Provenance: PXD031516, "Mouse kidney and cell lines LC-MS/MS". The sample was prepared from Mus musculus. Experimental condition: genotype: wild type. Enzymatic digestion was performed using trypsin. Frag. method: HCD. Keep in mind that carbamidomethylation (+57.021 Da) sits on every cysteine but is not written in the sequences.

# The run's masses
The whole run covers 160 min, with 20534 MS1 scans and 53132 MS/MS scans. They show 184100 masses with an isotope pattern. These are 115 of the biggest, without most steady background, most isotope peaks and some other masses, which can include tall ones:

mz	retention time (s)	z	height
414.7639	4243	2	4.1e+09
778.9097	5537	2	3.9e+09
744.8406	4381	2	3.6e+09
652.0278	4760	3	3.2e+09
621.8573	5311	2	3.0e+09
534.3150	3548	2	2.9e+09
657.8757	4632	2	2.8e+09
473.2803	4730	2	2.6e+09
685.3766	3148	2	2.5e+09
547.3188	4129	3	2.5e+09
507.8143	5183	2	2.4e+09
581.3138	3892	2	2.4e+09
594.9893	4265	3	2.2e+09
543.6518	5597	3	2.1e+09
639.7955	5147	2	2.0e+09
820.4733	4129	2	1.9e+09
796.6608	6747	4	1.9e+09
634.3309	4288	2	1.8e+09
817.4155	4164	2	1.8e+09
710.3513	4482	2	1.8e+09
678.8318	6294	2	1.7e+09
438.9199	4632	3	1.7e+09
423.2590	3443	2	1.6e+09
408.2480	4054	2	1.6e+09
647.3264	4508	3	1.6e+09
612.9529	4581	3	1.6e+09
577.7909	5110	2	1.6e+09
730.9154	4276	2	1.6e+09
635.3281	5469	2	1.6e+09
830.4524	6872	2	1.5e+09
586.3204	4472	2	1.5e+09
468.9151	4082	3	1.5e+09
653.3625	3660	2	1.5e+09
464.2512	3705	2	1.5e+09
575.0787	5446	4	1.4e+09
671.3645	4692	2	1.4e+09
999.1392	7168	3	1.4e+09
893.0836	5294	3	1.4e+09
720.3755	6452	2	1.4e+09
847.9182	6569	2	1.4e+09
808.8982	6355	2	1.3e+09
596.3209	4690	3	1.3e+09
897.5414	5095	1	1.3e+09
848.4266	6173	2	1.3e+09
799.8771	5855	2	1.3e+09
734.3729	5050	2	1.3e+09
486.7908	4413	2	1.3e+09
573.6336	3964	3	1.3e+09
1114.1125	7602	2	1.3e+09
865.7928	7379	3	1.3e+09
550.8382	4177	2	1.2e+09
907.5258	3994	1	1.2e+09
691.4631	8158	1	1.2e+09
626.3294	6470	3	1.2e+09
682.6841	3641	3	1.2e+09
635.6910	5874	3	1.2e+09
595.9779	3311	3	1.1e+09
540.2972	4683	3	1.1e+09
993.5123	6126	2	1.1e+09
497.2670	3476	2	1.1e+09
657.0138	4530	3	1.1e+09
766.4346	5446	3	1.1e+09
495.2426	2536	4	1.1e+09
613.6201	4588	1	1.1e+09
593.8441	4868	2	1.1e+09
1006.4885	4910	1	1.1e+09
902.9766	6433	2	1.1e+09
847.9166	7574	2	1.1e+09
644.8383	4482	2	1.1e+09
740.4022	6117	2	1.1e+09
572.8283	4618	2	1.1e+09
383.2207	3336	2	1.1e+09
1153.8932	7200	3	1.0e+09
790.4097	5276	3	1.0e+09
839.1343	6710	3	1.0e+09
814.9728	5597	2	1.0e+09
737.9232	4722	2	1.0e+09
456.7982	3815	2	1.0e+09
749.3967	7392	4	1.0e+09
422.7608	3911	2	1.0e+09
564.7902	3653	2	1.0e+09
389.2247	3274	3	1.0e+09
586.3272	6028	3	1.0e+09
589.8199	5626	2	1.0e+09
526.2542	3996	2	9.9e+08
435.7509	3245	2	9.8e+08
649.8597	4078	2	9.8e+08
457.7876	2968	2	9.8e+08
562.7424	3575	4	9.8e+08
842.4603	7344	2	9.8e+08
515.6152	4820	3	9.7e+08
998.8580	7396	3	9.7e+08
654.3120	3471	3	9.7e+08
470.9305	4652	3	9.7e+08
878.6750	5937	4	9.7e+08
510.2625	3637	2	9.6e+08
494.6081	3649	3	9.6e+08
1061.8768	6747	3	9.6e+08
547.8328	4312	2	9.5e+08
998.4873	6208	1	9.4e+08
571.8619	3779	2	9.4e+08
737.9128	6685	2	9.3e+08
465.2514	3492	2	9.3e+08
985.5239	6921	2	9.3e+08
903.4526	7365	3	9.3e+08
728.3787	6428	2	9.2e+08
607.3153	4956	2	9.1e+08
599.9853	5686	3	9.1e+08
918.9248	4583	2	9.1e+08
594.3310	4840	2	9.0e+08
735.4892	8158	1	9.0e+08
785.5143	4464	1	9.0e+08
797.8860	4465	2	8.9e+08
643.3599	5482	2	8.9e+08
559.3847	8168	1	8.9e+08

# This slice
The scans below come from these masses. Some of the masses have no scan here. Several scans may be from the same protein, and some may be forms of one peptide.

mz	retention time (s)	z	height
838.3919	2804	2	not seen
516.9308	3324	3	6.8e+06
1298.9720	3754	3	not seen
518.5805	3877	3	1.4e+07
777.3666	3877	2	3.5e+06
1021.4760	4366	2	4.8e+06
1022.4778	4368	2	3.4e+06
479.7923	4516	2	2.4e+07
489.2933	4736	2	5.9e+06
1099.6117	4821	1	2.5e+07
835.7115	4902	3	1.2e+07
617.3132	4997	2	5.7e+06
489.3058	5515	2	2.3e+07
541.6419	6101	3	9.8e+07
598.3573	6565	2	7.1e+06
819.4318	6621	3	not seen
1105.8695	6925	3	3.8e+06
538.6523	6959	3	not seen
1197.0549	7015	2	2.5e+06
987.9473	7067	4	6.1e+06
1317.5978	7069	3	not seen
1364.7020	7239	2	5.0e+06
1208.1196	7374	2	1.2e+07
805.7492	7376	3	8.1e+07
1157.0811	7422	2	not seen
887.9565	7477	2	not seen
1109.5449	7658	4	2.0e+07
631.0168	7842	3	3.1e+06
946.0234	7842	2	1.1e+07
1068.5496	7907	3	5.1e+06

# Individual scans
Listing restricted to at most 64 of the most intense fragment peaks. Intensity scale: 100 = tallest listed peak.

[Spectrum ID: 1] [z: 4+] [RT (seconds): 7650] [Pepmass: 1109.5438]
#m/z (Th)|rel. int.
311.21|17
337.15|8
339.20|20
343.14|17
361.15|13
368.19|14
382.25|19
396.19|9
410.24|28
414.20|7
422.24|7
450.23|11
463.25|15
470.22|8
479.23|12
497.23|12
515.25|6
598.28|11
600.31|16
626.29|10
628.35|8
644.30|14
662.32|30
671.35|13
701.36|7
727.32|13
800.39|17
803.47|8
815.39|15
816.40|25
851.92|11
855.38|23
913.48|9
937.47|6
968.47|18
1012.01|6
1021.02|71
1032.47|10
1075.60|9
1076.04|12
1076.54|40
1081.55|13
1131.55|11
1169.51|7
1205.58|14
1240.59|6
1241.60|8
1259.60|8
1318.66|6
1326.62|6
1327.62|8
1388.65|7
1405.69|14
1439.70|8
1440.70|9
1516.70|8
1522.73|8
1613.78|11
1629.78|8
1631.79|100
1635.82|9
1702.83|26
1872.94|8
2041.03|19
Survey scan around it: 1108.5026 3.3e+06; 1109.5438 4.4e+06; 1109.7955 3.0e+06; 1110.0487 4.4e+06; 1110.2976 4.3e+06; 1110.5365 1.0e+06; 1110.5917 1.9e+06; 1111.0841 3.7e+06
Interpreted peaks: 463.25 [y5], 600.31 [y6], 671.35 [y7], 800.39 [y8], 913.48 [y9], 1076.54 [y10], 1205.58 [y11], 1318.66 [y12], 1405.69 [y13], 1631.79 [y15], 816.40 [y15++], 1702.83 [y16], 851.92 [y16++], 1872.94 [y18], 2041.03 [y20], 1021.02 [y20++], 414.20 [b4], 515.25 [b5], 662.32 [b6], 1032.47 [b10], 1131.55 [b11], 1259.60 [b12], 1388.65 [b13], 1516.70 [b14], 1629.78 [b15], 1613.78 [y15-H2O], 1012.01 [y20-H2O++], 1076.04 [y21-H2O++], 396.19 [b4-H2O], 497.23 [b5-H2O], 644.30 [b6-H2O], 1241.60 [b12-H2O], 339.20 [internal PAGL], 343.14 [internal ICS-H2O], 361.15 [internal ICS], 410.24 [internal PAGLA], 470.22 [internal PSGEV], 598.28 [internal PSGEVQ]
Likeliest peptide: EQGVTFPSGEVQEQLICSLYQPAGLAPESLEYIEAHGTGTK with an M+1 precursor
Est. probability: 90%

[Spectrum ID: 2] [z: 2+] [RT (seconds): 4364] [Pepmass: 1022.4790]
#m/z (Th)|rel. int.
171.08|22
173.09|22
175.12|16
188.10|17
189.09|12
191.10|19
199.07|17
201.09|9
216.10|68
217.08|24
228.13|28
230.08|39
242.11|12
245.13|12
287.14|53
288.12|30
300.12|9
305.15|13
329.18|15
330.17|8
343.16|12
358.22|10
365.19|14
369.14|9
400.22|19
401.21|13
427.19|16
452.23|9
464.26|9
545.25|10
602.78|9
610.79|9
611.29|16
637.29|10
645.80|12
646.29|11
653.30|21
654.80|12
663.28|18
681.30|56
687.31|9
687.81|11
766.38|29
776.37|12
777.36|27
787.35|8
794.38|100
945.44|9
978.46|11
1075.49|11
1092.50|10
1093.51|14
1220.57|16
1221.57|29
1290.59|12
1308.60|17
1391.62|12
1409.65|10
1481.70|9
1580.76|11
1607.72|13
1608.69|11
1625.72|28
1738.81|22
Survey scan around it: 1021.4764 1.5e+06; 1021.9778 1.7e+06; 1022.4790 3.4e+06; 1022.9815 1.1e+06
Interpreted peaks: 191.10 [y2], 305.15 [y3], 230.08 [b2], 343.16 [b3], 681.30 [b6], 794.38 [b7], 978.46 [b9], 1093.51 [b10], 1221.57 [b11], 611.29 [b11++], 1308.60 [b12], 654.80 [b12++], 1409.65 [b13], 1625.72 [b15], 1738.81 [b16], 173.09 [y2-H2O], 287.14 [y3-H2O], 288.12 [y3-NH3], 400.22 [y4-H2O], 401.21 [y4-NH3], 1481.70 [y14-H2O], 663.28 [b6-H2O], 776.37 [b7-H2O], 777.36 [b7-NH3], 1075.49 [b10-H2O], 602.78 [b11-NH3++], 1290.59 [b12-H2O], 645.80 [b12-H2O++], 646.29 [b12-NH3++], 1391.62 [b13-H2O], 1607.72 [b15-H2O], 1608.69 [b15-NH3], 653.30 [a6], 766.38 [a7], 171.08 [internal ST-H2O], 188.10 [internal QS-CO], 189.09 [internal ST], 199.07 [internal SE-H2O], 216.10 [internal QS], 217.08 [internal SE], 228.13 [internal NL], 300.12 [internal PSN(deam)], 329.18 [internal LNT], 330.17 [internal SEL], 452.23 [internal LNSH]
Likeliest peptide: DNLNSHLPSN(deam)QSTSELNTA with an M+1 precursor
Est. probability: 55%
Runners-up: DNLNSHLPSNQ(deam)STSELNTA with an M+1 precursor [25%]; DNLNSHLPSNQSTSELNTA with an M+2 precursor [10%]
Deamidation and a 13C precursor both add about 1 Da.

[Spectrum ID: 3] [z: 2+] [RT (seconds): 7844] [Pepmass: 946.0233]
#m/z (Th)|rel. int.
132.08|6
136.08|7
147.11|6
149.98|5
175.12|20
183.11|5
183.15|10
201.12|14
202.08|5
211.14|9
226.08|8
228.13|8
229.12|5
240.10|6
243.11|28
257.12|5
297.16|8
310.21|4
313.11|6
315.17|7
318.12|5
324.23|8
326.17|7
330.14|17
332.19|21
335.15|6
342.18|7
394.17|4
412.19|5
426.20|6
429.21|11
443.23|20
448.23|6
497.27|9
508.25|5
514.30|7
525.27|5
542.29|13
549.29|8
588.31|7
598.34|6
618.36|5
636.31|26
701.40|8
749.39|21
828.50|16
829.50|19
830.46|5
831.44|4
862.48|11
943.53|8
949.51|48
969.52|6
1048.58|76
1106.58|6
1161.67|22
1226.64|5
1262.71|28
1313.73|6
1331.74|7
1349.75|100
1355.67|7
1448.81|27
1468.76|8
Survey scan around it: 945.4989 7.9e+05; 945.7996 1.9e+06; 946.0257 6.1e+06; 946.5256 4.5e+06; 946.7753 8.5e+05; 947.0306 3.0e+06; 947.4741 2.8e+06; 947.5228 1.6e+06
Interpreted peaks: 175.12 [y1], 335.15 [y2], 448.23 [y3], 549.29 [y4], 636.31 [y5], 749.39 [y6], 862.48 [y7], 949.51 [y8], 1048.58 [y9], 1161.67 [y10], 1262.71 [y11], 1349.75 [y12], 1448.81 [y13], 201.12 [b2], 315.17 [b3], 443.23 [b4], 542.29 [b5], 318.12 [y2-NH3], 1331.74 [y12-H2O], 183.11 [b2-H2O], 297.16 [b3-H2O], 426.20 [b4-NH3], 525.27 [b5-NH3], 514.30 [a5], 202.08 [internal SN], 228.13 [internal QV], 243.11 [internal NQ], 330.14 [internal SNQ], 342.18 [internal NQV], 429.21 [internal SNQV]
Likeliest peptide: LSNQVSTIVSLLSTLCR
Est. probability: 99%

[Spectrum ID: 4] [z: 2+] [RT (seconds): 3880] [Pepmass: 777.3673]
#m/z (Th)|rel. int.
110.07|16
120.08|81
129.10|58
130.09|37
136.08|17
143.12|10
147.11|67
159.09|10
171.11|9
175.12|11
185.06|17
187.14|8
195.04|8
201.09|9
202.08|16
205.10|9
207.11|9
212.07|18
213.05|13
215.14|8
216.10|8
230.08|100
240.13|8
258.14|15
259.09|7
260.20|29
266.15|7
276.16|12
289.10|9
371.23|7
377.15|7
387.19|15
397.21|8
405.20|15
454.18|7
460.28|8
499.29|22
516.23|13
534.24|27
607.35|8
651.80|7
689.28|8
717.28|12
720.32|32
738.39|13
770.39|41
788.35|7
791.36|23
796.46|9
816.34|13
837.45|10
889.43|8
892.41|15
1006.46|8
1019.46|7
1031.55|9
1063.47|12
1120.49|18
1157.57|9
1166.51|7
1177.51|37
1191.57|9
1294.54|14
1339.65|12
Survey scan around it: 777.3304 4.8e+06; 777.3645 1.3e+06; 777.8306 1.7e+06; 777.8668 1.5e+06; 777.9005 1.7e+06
Interpreted peaks: 147.11 [y1], 260.20 [y2], 460.28 [y4], 607.35 [y5], 738.39 [y6], 837.45 [y7], 1031.55 [y9], 1191.57 [y10], 717.28 [b6], 816.34 [b7], 1294.54 [b11], 129.10 [y1-H2O], 130.09 [y1-NH3], 371.23 [y3-H2O], 651.80 [y11-NH3++], 207.11 [a2], 689.28 [a6], 788.35 [a7], 110.07 [imm. H], 120.08 [imm. F]
Likeliest peptide: FSQCGHVMFAEIK
Est. probability: 99%

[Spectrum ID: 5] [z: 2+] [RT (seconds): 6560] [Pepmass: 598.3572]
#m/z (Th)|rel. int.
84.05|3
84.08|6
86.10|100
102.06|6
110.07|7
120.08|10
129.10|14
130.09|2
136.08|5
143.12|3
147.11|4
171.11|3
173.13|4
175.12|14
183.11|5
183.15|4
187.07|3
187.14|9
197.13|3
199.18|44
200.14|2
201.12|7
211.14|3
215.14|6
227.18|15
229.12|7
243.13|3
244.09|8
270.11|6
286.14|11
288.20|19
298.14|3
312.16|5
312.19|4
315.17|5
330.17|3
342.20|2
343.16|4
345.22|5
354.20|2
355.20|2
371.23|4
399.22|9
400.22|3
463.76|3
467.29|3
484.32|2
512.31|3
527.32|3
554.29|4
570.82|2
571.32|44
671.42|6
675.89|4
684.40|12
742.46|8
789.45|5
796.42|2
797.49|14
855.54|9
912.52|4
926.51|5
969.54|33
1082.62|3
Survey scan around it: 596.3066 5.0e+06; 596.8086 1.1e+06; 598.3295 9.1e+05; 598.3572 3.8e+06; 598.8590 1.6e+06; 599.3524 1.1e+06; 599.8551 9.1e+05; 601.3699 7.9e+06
Interpreted peaks: 175.12 [y1], 345.22 [y3], 571.32 [y5], 684.40 [y6], 797.49 [y7], 912.52 [y8], 969.54 [y9], 1082.62 [y10], 227.18 [b2], 399.22 [b4], 512.31 [b5], 554.29 [y5-NH3], 199.18 [a2], 371.23 [a4], 143.12 [internal LG-CO], 171.11 [internal LG], 183.15 [internal LP-CO], 201.12 [internal DL-CO], 211.14 [internal LP], 229.12 [internal DL], 286.14 [internal LGD], 298.14 [internal PEA], 342.20 [internal DLL], 84.05 [imm. E-H2O], 86.10 [imm. L/I], 102.06 [imm. E]
Likeliest peptide: LLGDLLPEAVR
Est. probability: 99%

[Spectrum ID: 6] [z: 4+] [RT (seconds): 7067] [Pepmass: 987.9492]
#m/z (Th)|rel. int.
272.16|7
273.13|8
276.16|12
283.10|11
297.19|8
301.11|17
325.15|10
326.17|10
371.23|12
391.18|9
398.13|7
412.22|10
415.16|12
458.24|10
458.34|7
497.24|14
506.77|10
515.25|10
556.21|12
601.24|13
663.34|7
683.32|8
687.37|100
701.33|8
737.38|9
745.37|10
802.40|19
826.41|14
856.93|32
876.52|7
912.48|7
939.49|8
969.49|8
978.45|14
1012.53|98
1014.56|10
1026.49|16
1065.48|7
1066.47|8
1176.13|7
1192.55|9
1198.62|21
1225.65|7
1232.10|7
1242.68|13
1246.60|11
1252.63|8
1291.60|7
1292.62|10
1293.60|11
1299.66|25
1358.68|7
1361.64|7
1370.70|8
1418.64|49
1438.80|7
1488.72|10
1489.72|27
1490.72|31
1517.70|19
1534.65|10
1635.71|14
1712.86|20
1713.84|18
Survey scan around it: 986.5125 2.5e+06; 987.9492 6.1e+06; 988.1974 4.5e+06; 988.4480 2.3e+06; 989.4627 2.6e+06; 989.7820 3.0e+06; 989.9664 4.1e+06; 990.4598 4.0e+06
Interpreted peaks: 276.16 [y2], 391.18 [y3], 687.37 [y6], 802.40 [y7], 458.24 [y8++], 1012.53 [y9], 506.77 [y9++], 1198.62 [y10], 1299.66 [y11], 1370.70 [y12], 1712.86 [y16], 856.93 [y16++], 301.11 [b3], 415.16 [b4], 601.24 [b5], 1065.48 [b9], 1026.49 [y19-NH3++], 283.10 [b3-H2O], 398.13 [b4-NH3], 297.19 [internal PAK], 326.17 [internal PLD], 412.22 [internal DPAK]
Likeliest peptide: DGQNWTSLYTHVDDCSLNEPGSTATWPLDPAKDEK with an M+1 precursor
Est. probability: 85%

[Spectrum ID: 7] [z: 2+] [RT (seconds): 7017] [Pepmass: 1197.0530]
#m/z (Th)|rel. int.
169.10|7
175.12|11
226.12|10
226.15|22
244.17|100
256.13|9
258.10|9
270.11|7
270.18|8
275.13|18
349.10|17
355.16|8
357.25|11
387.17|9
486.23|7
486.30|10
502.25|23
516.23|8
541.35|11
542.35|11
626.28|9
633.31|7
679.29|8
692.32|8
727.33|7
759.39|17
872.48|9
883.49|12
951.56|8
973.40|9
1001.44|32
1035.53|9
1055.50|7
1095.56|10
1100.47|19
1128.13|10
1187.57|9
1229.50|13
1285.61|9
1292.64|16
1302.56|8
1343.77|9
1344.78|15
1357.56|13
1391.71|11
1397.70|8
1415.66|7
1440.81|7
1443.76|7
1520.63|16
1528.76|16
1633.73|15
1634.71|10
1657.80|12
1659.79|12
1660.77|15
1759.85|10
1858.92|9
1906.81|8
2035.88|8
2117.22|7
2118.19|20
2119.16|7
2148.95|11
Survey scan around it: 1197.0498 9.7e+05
Interpreted peaks: 244.17 [y2], 357.25 [y3], 486.30 [y4], 759.39 [y7], 872.48 [y8], 1035.53 [y9], 1292.64 [y11], 1391.71 [y12], 1528.76 [y13], 1657.80 [y14], 349.10 [b3], 1100.47 [b9], 1229.50 [b10], 1357.56 [b11], 679.29 [b11++], 1520.63 [b12], 1633.73 [b13], 1906.81 [b16], 2148.95 [b18], 226.15 [y2-H2O]
Likeliest peptide: MGCWSIEHVEQYLGTDELPK with an M+1 precursor
Est. probability: 99%

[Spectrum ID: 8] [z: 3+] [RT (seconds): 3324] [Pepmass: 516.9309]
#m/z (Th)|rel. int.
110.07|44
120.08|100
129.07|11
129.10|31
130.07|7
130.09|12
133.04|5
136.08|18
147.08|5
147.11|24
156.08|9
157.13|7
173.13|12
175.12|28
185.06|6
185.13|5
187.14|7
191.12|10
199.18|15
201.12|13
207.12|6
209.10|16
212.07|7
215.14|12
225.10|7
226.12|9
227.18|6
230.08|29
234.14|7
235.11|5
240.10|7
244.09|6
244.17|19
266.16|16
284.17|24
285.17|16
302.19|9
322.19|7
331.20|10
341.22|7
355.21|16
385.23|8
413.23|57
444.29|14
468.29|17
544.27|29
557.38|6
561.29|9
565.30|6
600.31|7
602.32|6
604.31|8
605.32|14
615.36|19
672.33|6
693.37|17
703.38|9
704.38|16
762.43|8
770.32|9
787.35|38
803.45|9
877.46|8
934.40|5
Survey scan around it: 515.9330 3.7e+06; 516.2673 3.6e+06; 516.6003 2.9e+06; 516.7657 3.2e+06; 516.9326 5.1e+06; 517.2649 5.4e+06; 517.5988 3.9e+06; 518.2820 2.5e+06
Interpreted peaks: 147.11 [y1], 284.17 [y2], 355.21 [y3], 468.29 [y4], 615.36 [y5], 762.43 [y6], 877.46 [y7], 285.17 [b2], 413.23 [b3], 207.12 [b3++], 544.27 [b4], 672.33 [b5], 787.35 [b6], 129.10 [y1-H2O], 130.09 [y1-NH3], 266.16 [y2-H2O], 770.32 [b6-NH3], 385.23 [a3], 157.13 [internal LA-CO], 185.13 [internal LA], 209.10 [internal AH], 244.09 [internal QD], 322.19 [internal LAH], 110.07 [imm. H], 120.08 [imm. F]
Likeliest peptide: RQQMQDFFLAHK
Est. probability: 99%

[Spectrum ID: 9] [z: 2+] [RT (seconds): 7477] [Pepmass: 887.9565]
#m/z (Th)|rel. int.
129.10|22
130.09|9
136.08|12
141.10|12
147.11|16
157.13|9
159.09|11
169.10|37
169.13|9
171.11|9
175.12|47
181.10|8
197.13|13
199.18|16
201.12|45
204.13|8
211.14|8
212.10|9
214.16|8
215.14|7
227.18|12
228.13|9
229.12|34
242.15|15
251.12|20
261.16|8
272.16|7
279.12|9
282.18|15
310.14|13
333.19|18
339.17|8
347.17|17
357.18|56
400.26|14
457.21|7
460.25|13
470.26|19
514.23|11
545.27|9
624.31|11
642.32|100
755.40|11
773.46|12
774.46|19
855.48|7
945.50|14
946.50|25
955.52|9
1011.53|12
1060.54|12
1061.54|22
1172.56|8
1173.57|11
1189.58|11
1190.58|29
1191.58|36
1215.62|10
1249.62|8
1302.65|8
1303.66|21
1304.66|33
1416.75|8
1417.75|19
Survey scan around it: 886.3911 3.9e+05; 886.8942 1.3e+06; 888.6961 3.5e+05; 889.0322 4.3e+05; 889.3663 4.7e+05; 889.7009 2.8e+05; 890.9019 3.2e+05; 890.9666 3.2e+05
Interpreted peaks: 147.11 [y1], 333.19 [y2], 545.27 [y4], 642.32 [y5], 755.40 [y6], 1011.53 [y9], 1215.62 [y11], 279.12 [b2], 129.10 [y1-H2O], 130.09 [y1-NH3], 624.31 [y5-H2O], 251.12 [a2], 242.15 [internal ALG], 282.18 [internal PAL], 310.14 [internal PPD], 159.09 [imm. W]
Likeliest peptide: MFPALGFGAQLPPDWK
Est. probability: 99%

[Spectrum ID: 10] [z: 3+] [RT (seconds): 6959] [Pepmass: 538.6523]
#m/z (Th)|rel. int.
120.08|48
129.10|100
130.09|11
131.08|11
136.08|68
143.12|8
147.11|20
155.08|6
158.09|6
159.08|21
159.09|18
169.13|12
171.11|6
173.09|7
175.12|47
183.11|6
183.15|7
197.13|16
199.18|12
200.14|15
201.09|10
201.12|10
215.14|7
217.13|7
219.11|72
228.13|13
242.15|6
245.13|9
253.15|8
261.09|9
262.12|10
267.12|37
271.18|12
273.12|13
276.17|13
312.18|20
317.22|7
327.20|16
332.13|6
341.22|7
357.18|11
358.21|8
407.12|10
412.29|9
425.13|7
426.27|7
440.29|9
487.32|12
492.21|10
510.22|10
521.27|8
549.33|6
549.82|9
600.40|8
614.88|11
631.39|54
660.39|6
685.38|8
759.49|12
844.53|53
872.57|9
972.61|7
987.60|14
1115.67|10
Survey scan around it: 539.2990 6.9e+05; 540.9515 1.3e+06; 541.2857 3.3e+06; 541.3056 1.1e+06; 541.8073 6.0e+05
Interpreted peaks: 175.12 [y1], 631.39 [y5], 759.49 [y6], 872.57 [y7], 987.60 [y8], 1115.67 [y9], 614.88 [y10++], 159.08 [b2], 273.12 [b3], 158.09 [y1-NH3], 549.33 [y9-H2O++], 549.82 [y9-NH3++], 131.08 [a2], 245.13 [a3], 341.22 [internal NIL], 357.18 [internal LQD], 358.21 [internal PFL], 120.08 [imm. F]
Likeliest peptide: TGNILQDLKPFLVR
Est. probability: 99%

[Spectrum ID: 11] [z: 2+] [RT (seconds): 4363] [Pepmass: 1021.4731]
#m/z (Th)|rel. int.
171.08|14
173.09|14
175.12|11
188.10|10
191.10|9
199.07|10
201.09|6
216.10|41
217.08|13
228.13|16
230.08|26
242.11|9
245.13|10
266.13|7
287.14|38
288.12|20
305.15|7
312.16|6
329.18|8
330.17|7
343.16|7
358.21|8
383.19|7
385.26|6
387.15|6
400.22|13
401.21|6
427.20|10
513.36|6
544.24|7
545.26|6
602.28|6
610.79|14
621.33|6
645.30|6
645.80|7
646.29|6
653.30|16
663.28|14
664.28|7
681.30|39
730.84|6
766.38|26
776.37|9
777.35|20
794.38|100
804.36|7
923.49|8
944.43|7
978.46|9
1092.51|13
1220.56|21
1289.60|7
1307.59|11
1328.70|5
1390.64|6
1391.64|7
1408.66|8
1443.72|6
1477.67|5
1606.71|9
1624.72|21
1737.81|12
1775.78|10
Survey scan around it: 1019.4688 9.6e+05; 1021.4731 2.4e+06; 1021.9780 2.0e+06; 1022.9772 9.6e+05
Interpreted peaks: 191.10 [y2], 305.15 [y3], 230.08 [b2], 343.16 [b3], 544.24 [b5], 681.30 [b6], 794.38 [b7], 978.46 [b9], 1092.51 [b10], 1220.56 [b11], 610.79 [b11++], 1307.59 [b12], 1408.66 [b13], 1624.72 [b15], 1737.81 [b16], 173.09 [y2-H2O], 287.14 [y3-H2O], 288.12 [y3-NH3], 400.22 [y4-H2O], 401.21 [y4-NH3], 663.28 [b6-H2O], 776.37 [b7-H2O], 777.35 [b7-NH3], 602.28 [b11-NH3++], 1289.60 [b12-H2O], 645.30 [b12-H2O++], 1390.64 [b13-H2O], 1477.67 [b14-H2O], 1606.71 [b15-H2O], 653.30 [a6], 766.38 [a7], 188.10 [internal QS-CO], 199.07 [internal SE-H2O], 216.10 [internal QS], 217.08 [internal SE], 228.13 [internal NL], 329.18 [internal LNT], 427.20 [internal PSNQ], 645.80 [b12-H2O++ M+1], 1391.64 [b13-H2O M+1]
Likeliest peptide: DNLNSHLPSNQSTSELNTA
Est. probability: 99%

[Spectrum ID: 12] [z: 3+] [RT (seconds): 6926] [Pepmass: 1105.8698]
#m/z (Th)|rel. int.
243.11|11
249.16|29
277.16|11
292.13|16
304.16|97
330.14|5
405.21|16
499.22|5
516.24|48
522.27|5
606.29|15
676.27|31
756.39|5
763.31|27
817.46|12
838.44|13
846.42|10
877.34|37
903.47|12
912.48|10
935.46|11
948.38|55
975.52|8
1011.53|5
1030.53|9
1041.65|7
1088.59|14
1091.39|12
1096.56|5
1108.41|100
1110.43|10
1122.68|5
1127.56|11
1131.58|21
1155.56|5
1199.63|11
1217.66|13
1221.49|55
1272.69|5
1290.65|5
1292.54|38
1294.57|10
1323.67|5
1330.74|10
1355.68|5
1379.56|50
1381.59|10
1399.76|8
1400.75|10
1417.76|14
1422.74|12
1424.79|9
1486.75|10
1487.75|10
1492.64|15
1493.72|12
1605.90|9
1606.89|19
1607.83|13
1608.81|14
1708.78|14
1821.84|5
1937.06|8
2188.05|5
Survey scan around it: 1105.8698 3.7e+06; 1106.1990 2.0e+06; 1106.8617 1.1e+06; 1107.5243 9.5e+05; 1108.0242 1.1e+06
Interpreted peaks: 304.16 [y2], 516.24 [y4], 676.27 [y5], 763.31 [y6], 877.34 [y7], 948.38 [y8], 1108.41 [y9], 1221.49 [y10], 1292.54 [y11], 1379.56 [y12], 1492.64 [y13], 1821.84 [y16], 2188.05 [y20], 277.16 [b2], 405.21 [b3], 606.29 [b5], 903.47 [b8], 1127.56 [b10], 1323.67 [b12], 1422.74 [b13], 1606.89 [b15], 499.22 [y4-NH3], 1091.39 [y9-NH3], 838.44 [b16-H2O++], 249.16 [a2], 243.11 [internal QN], 292.13 [internal YQ], 330.14 [internal QNS], 522.27 [internal PLSSH]
Likeliest peptide: LYQNSPLSSHPVVALSELSALCANSCPDER with an M+1 precursor
Est. probability: 99%

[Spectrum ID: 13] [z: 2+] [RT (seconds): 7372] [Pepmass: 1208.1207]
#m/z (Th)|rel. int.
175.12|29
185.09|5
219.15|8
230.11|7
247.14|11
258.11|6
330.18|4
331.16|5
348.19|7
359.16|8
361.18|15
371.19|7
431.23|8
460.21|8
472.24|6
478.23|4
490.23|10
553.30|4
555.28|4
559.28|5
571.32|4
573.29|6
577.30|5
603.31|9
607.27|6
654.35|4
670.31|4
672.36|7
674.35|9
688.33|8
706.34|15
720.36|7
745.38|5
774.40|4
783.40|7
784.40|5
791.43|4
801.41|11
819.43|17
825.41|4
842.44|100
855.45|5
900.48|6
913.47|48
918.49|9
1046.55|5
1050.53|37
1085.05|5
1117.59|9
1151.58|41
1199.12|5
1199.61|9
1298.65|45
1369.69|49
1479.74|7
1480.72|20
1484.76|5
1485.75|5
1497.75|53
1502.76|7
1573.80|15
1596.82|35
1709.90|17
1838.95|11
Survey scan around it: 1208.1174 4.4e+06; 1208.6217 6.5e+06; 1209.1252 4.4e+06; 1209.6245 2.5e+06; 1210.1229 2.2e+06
Interpreted peaks: 175.12 [y1], 361.18 [y3], 490.23 [y4], 603.31 [y5], 674.35 [y6], 745.38 [y7], 842.44 [y8], 913.47 [y9], 1050.53 [y10], 1151.58 [y11], 1298.65 [y12], 1369.69 [y13], 1497.75 [y14], 1596.82 [y15], 1709.90 [y16], 855.45 [y16++], 1838.95 [y17], 1085.05 [y20++], 247.14 [b2], 348.19 [b3], 577.30 [b5], 706.34 [b6], 819.43 [b7], 918.49 [b8], 1046.55 [b9], 1117.59 [b10], 1502.76 [b13], 1573.80 [b14], 825.41 [y8-NH3], 1479.74 [y14-H2O], 1480.72 [y14-NH3], 330.18 [b3-H2O], 431.23 [b4-H2O], 559.28 [b5-H2O], 688.33 [b6-H2O], 801.41 [b7-H2O], 900.48 [b8-H2O], 1484.76 [b13-H2O], 1485.75 [b13-NH3], 219.15 [a2], 791.43 [a7], 1199.12 [precursor-H2O++], 1199.61 [precursor-NH3++], 230.11 [internal TQ], 258.11 [internal QE], 331.16 [internal TTQ], 359.16 [internal TQE], 371.19 [internal QEL], 460.21 [internal TTQE], 472.24 [internal TQEL], 478.23 [internal FTTQ], 553.30 [internal PAALEA]
Likeliest peptide: VFTTQELVQAFTHAPAALEADR
Est. probability: 99%

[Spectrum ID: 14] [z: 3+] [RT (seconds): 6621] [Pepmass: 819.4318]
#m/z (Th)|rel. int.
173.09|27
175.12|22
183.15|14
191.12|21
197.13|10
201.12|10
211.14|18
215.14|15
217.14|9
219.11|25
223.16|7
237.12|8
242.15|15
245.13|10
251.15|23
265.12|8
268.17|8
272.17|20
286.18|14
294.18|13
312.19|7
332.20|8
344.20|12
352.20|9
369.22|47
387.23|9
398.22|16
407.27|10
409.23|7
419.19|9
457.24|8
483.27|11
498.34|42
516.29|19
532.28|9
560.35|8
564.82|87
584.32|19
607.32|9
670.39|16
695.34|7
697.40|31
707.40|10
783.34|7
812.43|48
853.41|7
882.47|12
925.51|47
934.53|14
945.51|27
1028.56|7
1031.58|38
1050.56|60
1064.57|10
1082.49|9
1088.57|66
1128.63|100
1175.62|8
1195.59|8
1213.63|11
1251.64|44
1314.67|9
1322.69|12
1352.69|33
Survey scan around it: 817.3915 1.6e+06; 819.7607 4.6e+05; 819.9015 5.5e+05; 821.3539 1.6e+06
Interpreted peaks: 175.12 [y1], 272.17 [y2], 409.23 [y3], 707.40 [y6], 934.53 [y9], 1031.58 [y10], 516.29 [y10++], 1128.63 [y11], 564.82 [y11++], 219.11 [b2], 332.20 [b3], 607.32 [b5], 191.12 [a2], 242.15 [internal GLA], 294.18 [internal TLP-H2O], 312.19 [internal TLP]
Likeliest peptide: AFLQFTTGCSTLPPGGLANLHPR with an M+1 precursor
Est. probability: 90%

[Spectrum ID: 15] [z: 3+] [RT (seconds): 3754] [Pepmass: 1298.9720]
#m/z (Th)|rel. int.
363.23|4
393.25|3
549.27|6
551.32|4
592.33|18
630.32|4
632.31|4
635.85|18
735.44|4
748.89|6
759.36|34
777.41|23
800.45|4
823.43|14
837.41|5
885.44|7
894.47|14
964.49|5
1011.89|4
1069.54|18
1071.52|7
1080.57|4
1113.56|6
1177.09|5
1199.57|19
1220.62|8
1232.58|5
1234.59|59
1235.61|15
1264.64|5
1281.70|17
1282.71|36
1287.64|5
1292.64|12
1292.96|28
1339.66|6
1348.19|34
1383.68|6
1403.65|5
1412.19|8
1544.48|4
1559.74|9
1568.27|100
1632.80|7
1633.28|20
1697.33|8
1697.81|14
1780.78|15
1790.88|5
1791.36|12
Interpreted peaks: 592.33 [y12++], 635.85 [y13++], 748.89 [y15++], 777.41 [y16++], 885.44 [y18++], 964.49 [y20++], 1069.54 [y22++], 1177.09 [y25++], 1220.62 [y26++], 1348.19 [y29++], 1412.19 [y30++], 1568.27 [y33++], 1632.80 [y34++], 1790.88 [y37++], 630.32 [b6], 759.36 [b7], 1071.52 [b10], 1199.57 [b11], 1339.66 [y29-NH3++], 1559.74 [y33-NH3++], 1292.64 [precursor-H2O+++], 1292.96 [precursor-NH3+++]
Likeliest peptide: KANSTQEPSQQPASSGASPLSASEGPESPGSSRPSVAGLR with an M+1 precursor
Est. probability: 90%

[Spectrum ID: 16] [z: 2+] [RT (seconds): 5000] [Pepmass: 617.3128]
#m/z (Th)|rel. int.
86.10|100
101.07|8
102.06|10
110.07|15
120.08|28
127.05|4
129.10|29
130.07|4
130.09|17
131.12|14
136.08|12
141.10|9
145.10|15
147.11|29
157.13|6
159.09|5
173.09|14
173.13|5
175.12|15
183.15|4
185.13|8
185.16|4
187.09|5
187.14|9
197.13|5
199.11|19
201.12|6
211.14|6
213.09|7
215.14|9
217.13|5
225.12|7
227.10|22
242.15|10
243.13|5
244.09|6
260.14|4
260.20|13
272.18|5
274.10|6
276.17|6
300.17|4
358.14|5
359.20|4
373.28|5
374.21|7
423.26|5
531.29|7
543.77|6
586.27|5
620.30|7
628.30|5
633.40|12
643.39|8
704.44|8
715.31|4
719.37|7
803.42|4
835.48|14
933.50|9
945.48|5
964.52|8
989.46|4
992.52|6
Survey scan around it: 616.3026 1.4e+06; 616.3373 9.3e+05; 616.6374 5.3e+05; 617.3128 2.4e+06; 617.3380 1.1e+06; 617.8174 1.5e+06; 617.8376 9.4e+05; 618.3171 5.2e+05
Interpreted peaks: 147.11 [y1], 260.20 [y2], 423.26 [y3], 633.40 [y5], 704.44 [y6], 835.48 [y7], 964.52 [y8], 531.29 [y9++], 129.10 [y1-H2O], 130.09 [y1-NH3], 374.21 [internal PLY], 86.10 [imm. L/I], 102.06 [imm. E], 136.08 [imm. Y]
Likeliest peptide: GDPEMAPLYLK
Est. probability: 99%

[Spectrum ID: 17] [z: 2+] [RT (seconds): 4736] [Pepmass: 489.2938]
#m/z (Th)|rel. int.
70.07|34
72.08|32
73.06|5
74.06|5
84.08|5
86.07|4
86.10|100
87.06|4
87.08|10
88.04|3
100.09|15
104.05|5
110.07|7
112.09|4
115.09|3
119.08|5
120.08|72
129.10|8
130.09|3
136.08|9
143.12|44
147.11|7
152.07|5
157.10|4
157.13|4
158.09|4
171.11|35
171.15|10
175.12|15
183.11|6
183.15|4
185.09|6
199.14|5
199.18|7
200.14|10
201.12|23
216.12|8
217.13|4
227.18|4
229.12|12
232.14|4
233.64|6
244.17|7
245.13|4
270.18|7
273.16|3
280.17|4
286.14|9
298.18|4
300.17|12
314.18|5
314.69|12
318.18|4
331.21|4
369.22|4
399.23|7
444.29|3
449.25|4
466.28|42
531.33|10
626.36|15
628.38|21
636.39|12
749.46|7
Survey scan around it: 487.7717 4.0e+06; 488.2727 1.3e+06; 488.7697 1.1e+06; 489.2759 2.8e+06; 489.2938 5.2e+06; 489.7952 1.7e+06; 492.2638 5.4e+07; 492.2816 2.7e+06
Interpreted peaks: 175.12 [y1], 369.22 [y3], 466.28 [y4], 233.64 [y4++], 636.39 [y6], 749.46 [y7], 229.12 [b2], 399.23 [b4], 158.09 [y1-NH3], 449.25 [y4-NH3], 201.12 [a2], 286.14 [internal DIG], 70.07 [imm. P], 86.10 [imm. L/I], 88.04 [imm. D], 112.09 [imm. R-NH3]
Likeliest peptide: IDIGLPPPR
Est. probability: 99%

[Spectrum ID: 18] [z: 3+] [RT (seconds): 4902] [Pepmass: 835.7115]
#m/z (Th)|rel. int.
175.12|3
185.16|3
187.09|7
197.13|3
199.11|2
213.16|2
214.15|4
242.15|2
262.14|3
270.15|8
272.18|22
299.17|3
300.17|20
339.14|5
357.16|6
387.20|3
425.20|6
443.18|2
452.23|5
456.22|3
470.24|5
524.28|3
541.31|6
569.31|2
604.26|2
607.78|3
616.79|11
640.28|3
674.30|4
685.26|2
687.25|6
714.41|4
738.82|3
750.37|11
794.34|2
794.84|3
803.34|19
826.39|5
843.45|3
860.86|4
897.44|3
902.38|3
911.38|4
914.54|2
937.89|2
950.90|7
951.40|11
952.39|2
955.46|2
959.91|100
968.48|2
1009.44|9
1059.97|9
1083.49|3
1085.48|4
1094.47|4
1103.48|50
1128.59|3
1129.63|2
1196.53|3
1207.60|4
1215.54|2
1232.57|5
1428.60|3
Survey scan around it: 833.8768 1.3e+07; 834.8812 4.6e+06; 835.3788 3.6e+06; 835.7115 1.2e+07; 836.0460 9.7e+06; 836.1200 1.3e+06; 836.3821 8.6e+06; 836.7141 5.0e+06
Interpreted peaks: 175.12 [y1], 272.18 [y2], 714.41 [y6], 843.45 [y7], 1232.57 [y10], 616.79 [y10++], 674.30 [y11++], 738.82 [y12++], 803.34 [y13++], 860.86 [y14++], 911.38 [y15++], 959.91 [y16++], 1009.44 [y17++], 1059.97 [y18++], 1103.48 [y19++], 1196.53 [y20++], 300.17 [b2], 387.20 [b3], 955.46 [y8-NH3], 1215.54 [y10-NH3], 607.78 [y10-H2O++], 794.34 [y13-H2O++], 794.84 [y13-NH3++], 902.38 [y15-H2O++], 950.90 [y16-H2O++], 951.40 [y16-NH3++], 1094.47 [y19-H2O++], 470.24 [b4-H2O], 569.31 [b5-H2O], 197.13 [internal VP], 199.11 [internal PT], 687.25 [internal PTDEED]
Likeliest peptide: IWSTVPTDEEDEMEEATNRPR
Est. probability: 99%
Another precursor seems to contribute: QLGCQDAFPEVYDK, charge 2, m/z 835.38; its peaks: 242.15 [b2], 262.14 [y2], 299.17 [b3], 425.20 [y3], 524.28 [y4], 750.37 [y6], 897.44 [y7], 968.48 [y8]

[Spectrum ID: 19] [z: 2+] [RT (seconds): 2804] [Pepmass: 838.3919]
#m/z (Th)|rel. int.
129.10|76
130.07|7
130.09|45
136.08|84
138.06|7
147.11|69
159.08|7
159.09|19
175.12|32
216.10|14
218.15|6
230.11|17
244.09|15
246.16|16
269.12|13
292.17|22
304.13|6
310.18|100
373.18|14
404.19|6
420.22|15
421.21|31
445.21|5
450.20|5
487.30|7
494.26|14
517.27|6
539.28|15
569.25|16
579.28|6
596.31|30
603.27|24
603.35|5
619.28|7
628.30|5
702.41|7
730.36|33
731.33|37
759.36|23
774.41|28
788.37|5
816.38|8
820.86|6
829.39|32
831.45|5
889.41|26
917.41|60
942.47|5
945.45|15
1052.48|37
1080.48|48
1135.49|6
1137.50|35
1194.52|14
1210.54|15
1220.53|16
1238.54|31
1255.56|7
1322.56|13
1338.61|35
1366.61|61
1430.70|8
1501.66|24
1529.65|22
Interpreted peaks: 147.11 [y1], 310.18 [y2], 539.28 [y4], 596.31 [y5], 759.36 [y6], 945.45 [y7], 730.36 [y11++], 373.18 [b3], 603.27 [b5], 731.33 [b6], 917.41 [b7], 1080.48 [b8], 1137.50 [b9], 569.25 [b9++], 1238.54 [b10], 1366.61 [b11], 1529.65 [b12], 129.10 [y1-H2O], 130.09 [y1-NH3], 292.17 [y2-H2O], 420.22 [y3-H2O], 421.21 [y3-NH3], 579.28 [y5-NH3], 450.20 [b7-H2O++], 1220.53 [b10-H2O], 889.41 [a7], 1052.48 [a8], 1338.61 [a11], 829.39 [precursor-H2O++], 159.08 [internal GT], 230.11 [internal TQ], 136.08 [imm. Y], 159.09 [imm. W]
Likeliest peptide: TDRTEQWYGTQYK
Est. probability: 99%

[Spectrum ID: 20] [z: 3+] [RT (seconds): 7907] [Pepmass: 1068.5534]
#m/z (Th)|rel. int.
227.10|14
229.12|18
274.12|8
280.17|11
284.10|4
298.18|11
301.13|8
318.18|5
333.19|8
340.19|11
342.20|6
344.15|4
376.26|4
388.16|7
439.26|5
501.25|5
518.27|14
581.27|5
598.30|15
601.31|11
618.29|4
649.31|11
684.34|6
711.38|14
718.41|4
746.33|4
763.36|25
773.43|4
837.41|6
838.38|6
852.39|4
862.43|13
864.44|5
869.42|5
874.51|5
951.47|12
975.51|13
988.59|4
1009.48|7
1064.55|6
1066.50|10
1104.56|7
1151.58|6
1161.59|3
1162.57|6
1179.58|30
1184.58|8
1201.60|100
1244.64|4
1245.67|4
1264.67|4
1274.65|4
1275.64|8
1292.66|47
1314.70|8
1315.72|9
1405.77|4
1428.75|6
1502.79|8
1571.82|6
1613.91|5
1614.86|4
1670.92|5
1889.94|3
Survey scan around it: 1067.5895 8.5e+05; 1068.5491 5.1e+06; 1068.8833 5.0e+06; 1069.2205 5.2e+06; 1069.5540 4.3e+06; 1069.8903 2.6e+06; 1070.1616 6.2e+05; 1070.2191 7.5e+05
Interpreted peaks: 333.19 [y2], 518.27 [y4], 649.31 [y5], 763.36 [y6], 862.43 [y7], 975.51 [y8], 1104.56 [y9], 1201.60 [y10], 601.31 [y10++], 1314.70 [y11], 229.12 [b2], 342.20 [b3], 1066.50 [b10], 1179.58 [b11], 1292.66 [b12], 1502.79 [b14], 501.25 [y4-NH3], 746.33 [y6-NH3], 1184.58 [y10-NH3], 1274.65 [b12-H2O], 1275.64 [b12-NH3], 1571.82 [b15-H2O], 1151.58 [a11], 1264.67 [a12], 227.10 [internal PE], 274.12 [internal SW], 280.17 [internal PLS-H2O], 298.18 [internal PLS], 301.13 [internal WN], 340.19 [internal IPE], 388.16 [internal SWN], 439.26 [internal PELV], 598.30 [internal PLSWN], 684.34 [internal PELVNM], 711.38 [internal PLSWNI]
Likeliest peptide: DILSSNNQHGILPLSWNIPELVNMGQWK
Est. probability: 99%

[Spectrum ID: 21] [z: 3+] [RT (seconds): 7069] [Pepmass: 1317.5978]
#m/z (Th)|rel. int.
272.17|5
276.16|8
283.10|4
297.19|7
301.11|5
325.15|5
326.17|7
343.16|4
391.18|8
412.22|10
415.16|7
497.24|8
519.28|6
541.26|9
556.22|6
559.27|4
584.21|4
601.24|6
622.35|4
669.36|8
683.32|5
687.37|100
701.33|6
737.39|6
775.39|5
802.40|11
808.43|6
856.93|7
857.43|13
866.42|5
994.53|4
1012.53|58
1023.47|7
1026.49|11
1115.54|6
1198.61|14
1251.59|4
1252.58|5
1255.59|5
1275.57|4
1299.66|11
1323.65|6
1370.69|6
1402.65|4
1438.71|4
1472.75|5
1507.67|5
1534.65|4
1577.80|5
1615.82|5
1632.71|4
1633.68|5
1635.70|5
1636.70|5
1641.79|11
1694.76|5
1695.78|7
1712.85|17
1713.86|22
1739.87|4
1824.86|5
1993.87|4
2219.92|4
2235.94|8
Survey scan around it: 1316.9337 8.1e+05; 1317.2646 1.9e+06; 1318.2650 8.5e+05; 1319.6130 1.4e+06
Interpreted peaks: 276.16 [y2], 391.18 [y3], 519.28 [y4], 687.37 [y6], 802.40 [y7], 1012.53 [y9], 1198.61 [y10], 1299.66 [y11], 1370.69 [y12], 1615.82 [y15], 1712.85 [y16], 856.93 [y16++], 301.11 [b3], 415.16 [b4], 601.24 [b5], 1402.65 [b12], 1632.71 [b14], 2235.94 [b19], 669.36 [y6-H2O], 994.53 [y9-H2O], 1824.86 [y17-NH3], 1026.49 [y19-NH3++], 283.10 [b3-H2O], 584.21 [b5-NH3], 297.19 [internal PAK], 326.17 [internal PLD], 343.16 [internal PGST], 412.22 [internal DPAK], 541.26 [internal PAKDE], 857.43 [y16++ M+1], 1713.86 [y16 M+1]
Likeliest peptide: DGQNWTSLYTHVDDCSLNEPGSTATWPLDPAKDEK with an M+3 precursor
Est. probability: 90%

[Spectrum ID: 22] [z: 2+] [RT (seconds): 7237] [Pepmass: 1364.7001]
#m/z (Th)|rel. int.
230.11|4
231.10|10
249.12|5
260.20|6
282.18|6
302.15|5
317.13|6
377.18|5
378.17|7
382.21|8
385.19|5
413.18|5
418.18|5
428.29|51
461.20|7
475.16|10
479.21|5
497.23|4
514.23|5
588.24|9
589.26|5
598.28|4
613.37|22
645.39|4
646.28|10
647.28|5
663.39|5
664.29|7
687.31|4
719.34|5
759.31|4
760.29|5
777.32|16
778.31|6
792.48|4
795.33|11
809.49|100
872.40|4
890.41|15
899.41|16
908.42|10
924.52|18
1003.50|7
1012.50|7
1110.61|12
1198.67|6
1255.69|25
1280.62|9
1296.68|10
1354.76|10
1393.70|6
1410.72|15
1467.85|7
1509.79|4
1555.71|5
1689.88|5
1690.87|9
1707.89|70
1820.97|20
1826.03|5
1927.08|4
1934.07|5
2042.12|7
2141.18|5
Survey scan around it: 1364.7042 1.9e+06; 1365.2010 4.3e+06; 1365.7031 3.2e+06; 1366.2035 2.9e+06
Interpreted peaks: 260.20 [y2], 428.29 [y4], 613.37 [y6], 809.49 [y8], 924.52 [y9], 1110.61 [y11], 1296.68 [y13], 1410.72 [y14], 1509.79 [y15], 1707.89 [y17], 1820.97 [y18], 1934.07 [y19], 231.10 [b2], 378.17 [b3], 479.21 [b4], 664.29 [b6], 795.33 [b7], 908.42 [b8], 1393.70 [y14-NH3], 1689.88 [y17-H2O], 1690.87 [y17-NH3], 461.20 [b4-H2O], 589.26 [b5-H2O], 646.28 [b6-H2O], 777.32 [b7-H2O], 778.31 [b7-NH3], 890.41 [b8-H2O], 1003.50 [b9-H2O], 230.11 [internal TQ], 249.12 [internal FT], 282.18 [internal PAL], 302.15 [internal GMI], 317.13 [internal QGM], 377.18 [internal FTQ], 382.21 [internal PVGQ], 418.18 [internal TQGM], 598.28 [internal PTVNGE]
Likeliest peptide: TEFTQGMILPTVNGESVDPVGQPALK
Est. probability: 99%

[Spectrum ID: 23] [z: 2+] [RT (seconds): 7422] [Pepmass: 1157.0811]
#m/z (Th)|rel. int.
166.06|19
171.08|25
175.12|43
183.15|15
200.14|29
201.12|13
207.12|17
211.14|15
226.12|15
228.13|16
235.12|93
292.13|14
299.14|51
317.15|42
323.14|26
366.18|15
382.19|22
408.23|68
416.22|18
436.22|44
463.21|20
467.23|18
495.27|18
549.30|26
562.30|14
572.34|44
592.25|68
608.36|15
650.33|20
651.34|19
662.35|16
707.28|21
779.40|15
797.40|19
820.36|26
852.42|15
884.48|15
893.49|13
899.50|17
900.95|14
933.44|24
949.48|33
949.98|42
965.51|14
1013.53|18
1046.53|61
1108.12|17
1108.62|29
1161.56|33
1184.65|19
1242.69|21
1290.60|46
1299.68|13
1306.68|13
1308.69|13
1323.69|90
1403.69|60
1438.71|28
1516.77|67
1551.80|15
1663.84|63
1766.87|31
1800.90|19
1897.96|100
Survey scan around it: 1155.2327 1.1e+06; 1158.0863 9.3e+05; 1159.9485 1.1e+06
Interpreted peaks: 175.12 [y1], 463.21 [y4], 592.25 [y5], 707.28 [y6], 820.36 [y7], 933.44 [y8], 1046.53 [y9], 1161.56 [y10], 1290.60 [y11], 1403.69 [y12], 1516.77 [y13], 1663.84 [y14], 1800.90 [y15], 900.95 [y15++], 1897.96 [y16], 949.48 [y16++], 317.15 [b3], 416.22 [b4], 650.33 [b6], 797.40 [b7], 171.08 [b2-H2O], 299.14 [b3-H2O], 200.14 [internal QV-CO], 207.12 [internal PH-CO], 228.13 [internal QV], 235.12 [internal PH], 382.19 [internal PHF], 495.27 [internal PHFL], 949.98 [y16++ M+1]
Likeliest peptide: STQVPHFLLEDLLLDECGAR
Est. probability: 99%

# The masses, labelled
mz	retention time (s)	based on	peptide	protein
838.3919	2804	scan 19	TDRTEQWYGTQYK	Ide
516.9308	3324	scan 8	RQQMQDFFLAHK	Srrt
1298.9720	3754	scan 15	KANSTQEPSQQPASSGASPLSASEGPESPGSSRPSVAGLR with an M+1 precursor	Pdlim5
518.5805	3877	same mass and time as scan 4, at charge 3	FSQCGHVMFAEIK	Myef2
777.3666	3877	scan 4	FSQCGHVMFAEIK	Myef2
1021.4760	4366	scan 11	DNLNSHLPSNQSTSELNTA	Cdk6
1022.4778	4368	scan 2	DNLNSHLPSN(deam)QSTSELNTA with an M+1 precursor (uncertain)	Cdk6
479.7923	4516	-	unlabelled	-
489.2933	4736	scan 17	IDIGLPPPR	Mrpl38
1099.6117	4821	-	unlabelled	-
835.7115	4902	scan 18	IWSTVPTDEEDEMEEATNRPR	Wdr12
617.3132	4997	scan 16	GDPEMAPLYLK	Hectd1
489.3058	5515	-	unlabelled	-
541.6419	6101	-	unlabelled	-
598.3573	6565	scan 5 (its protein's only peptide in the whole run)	LLGDLLPEAVR	Irf2bpl (rests on one peptide)
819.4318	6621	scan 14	AFLQFTTGCSTLPPGGLANLHPR with an M+1 precursor	Hectd1
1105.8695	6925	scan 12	LYQNSPLSSHPVVALSELSALCANSCPDER with an M+1 precursor	Chmp7
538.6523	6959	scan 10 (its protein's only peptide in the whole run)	TGNILQDLKPFLVR	Wrn (rests on one peptide)
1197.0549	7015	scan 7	MGCWSIEHVEQYLGTDELPK with an M+1 precursor	Hectd1
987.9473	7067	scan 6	DGQNWTSLYTHVDDCSLNEPGSTATWPLDPAKDEK with an M+1 precursor	Hectd1
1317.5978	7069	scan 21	DGQNWTSLYTHVDDCSLNEPGSTATWPLDPAKDEK with an M+3 precursor	Hectd1
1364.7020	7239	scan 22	TEFTQGMILPTVNGESVDPVGQPALK	Ahsa1
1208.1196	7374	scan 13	VFTTQELVQAFTHAPAALEADR	Ahsa1
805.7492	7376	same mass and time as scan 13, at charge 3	VFTTQELVQAFTHAPAALEADR	Ahsa1
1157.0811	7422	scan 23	STQVPHFLLEDLLLDECGAR	Dhx29
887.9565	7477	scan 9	MFPALGFGAQLPPDWK	Cpne2
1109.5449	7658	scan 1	EQGVTFPSGEVQEQLICSLYQPAGLAPESLEYIEAHGTGTK with an M+1 precursor	-
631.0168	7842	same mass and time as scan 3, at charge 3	LSNQVSTIVSLLSTLCR	Hectd1
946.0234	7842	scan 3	LSNQVSTIVSLLSTLCR	Hectd1
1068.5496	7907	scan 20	DILSSNNQHGILPLSWNIPELVNMGQWK	C3

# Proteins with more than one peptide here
- Scans 3, 6, 7, 14, 16 and 21: 5 peptides of E3 ubiquitin-protein ligase HECTD1 (Hectd1, Q69ZR2). These scans cover residues 272-288, 513-523, 1178-1212, 1896-1915 and 2545-2567 of its 2618 residues.
- Scans 13 and 22: 2 peptides of Activator of 90 kDa heat shock protein ATPase homolog 1 (Ahsa1, Q8BK64). These scans cover residues 157-182 and 225-246 of its 338 residues.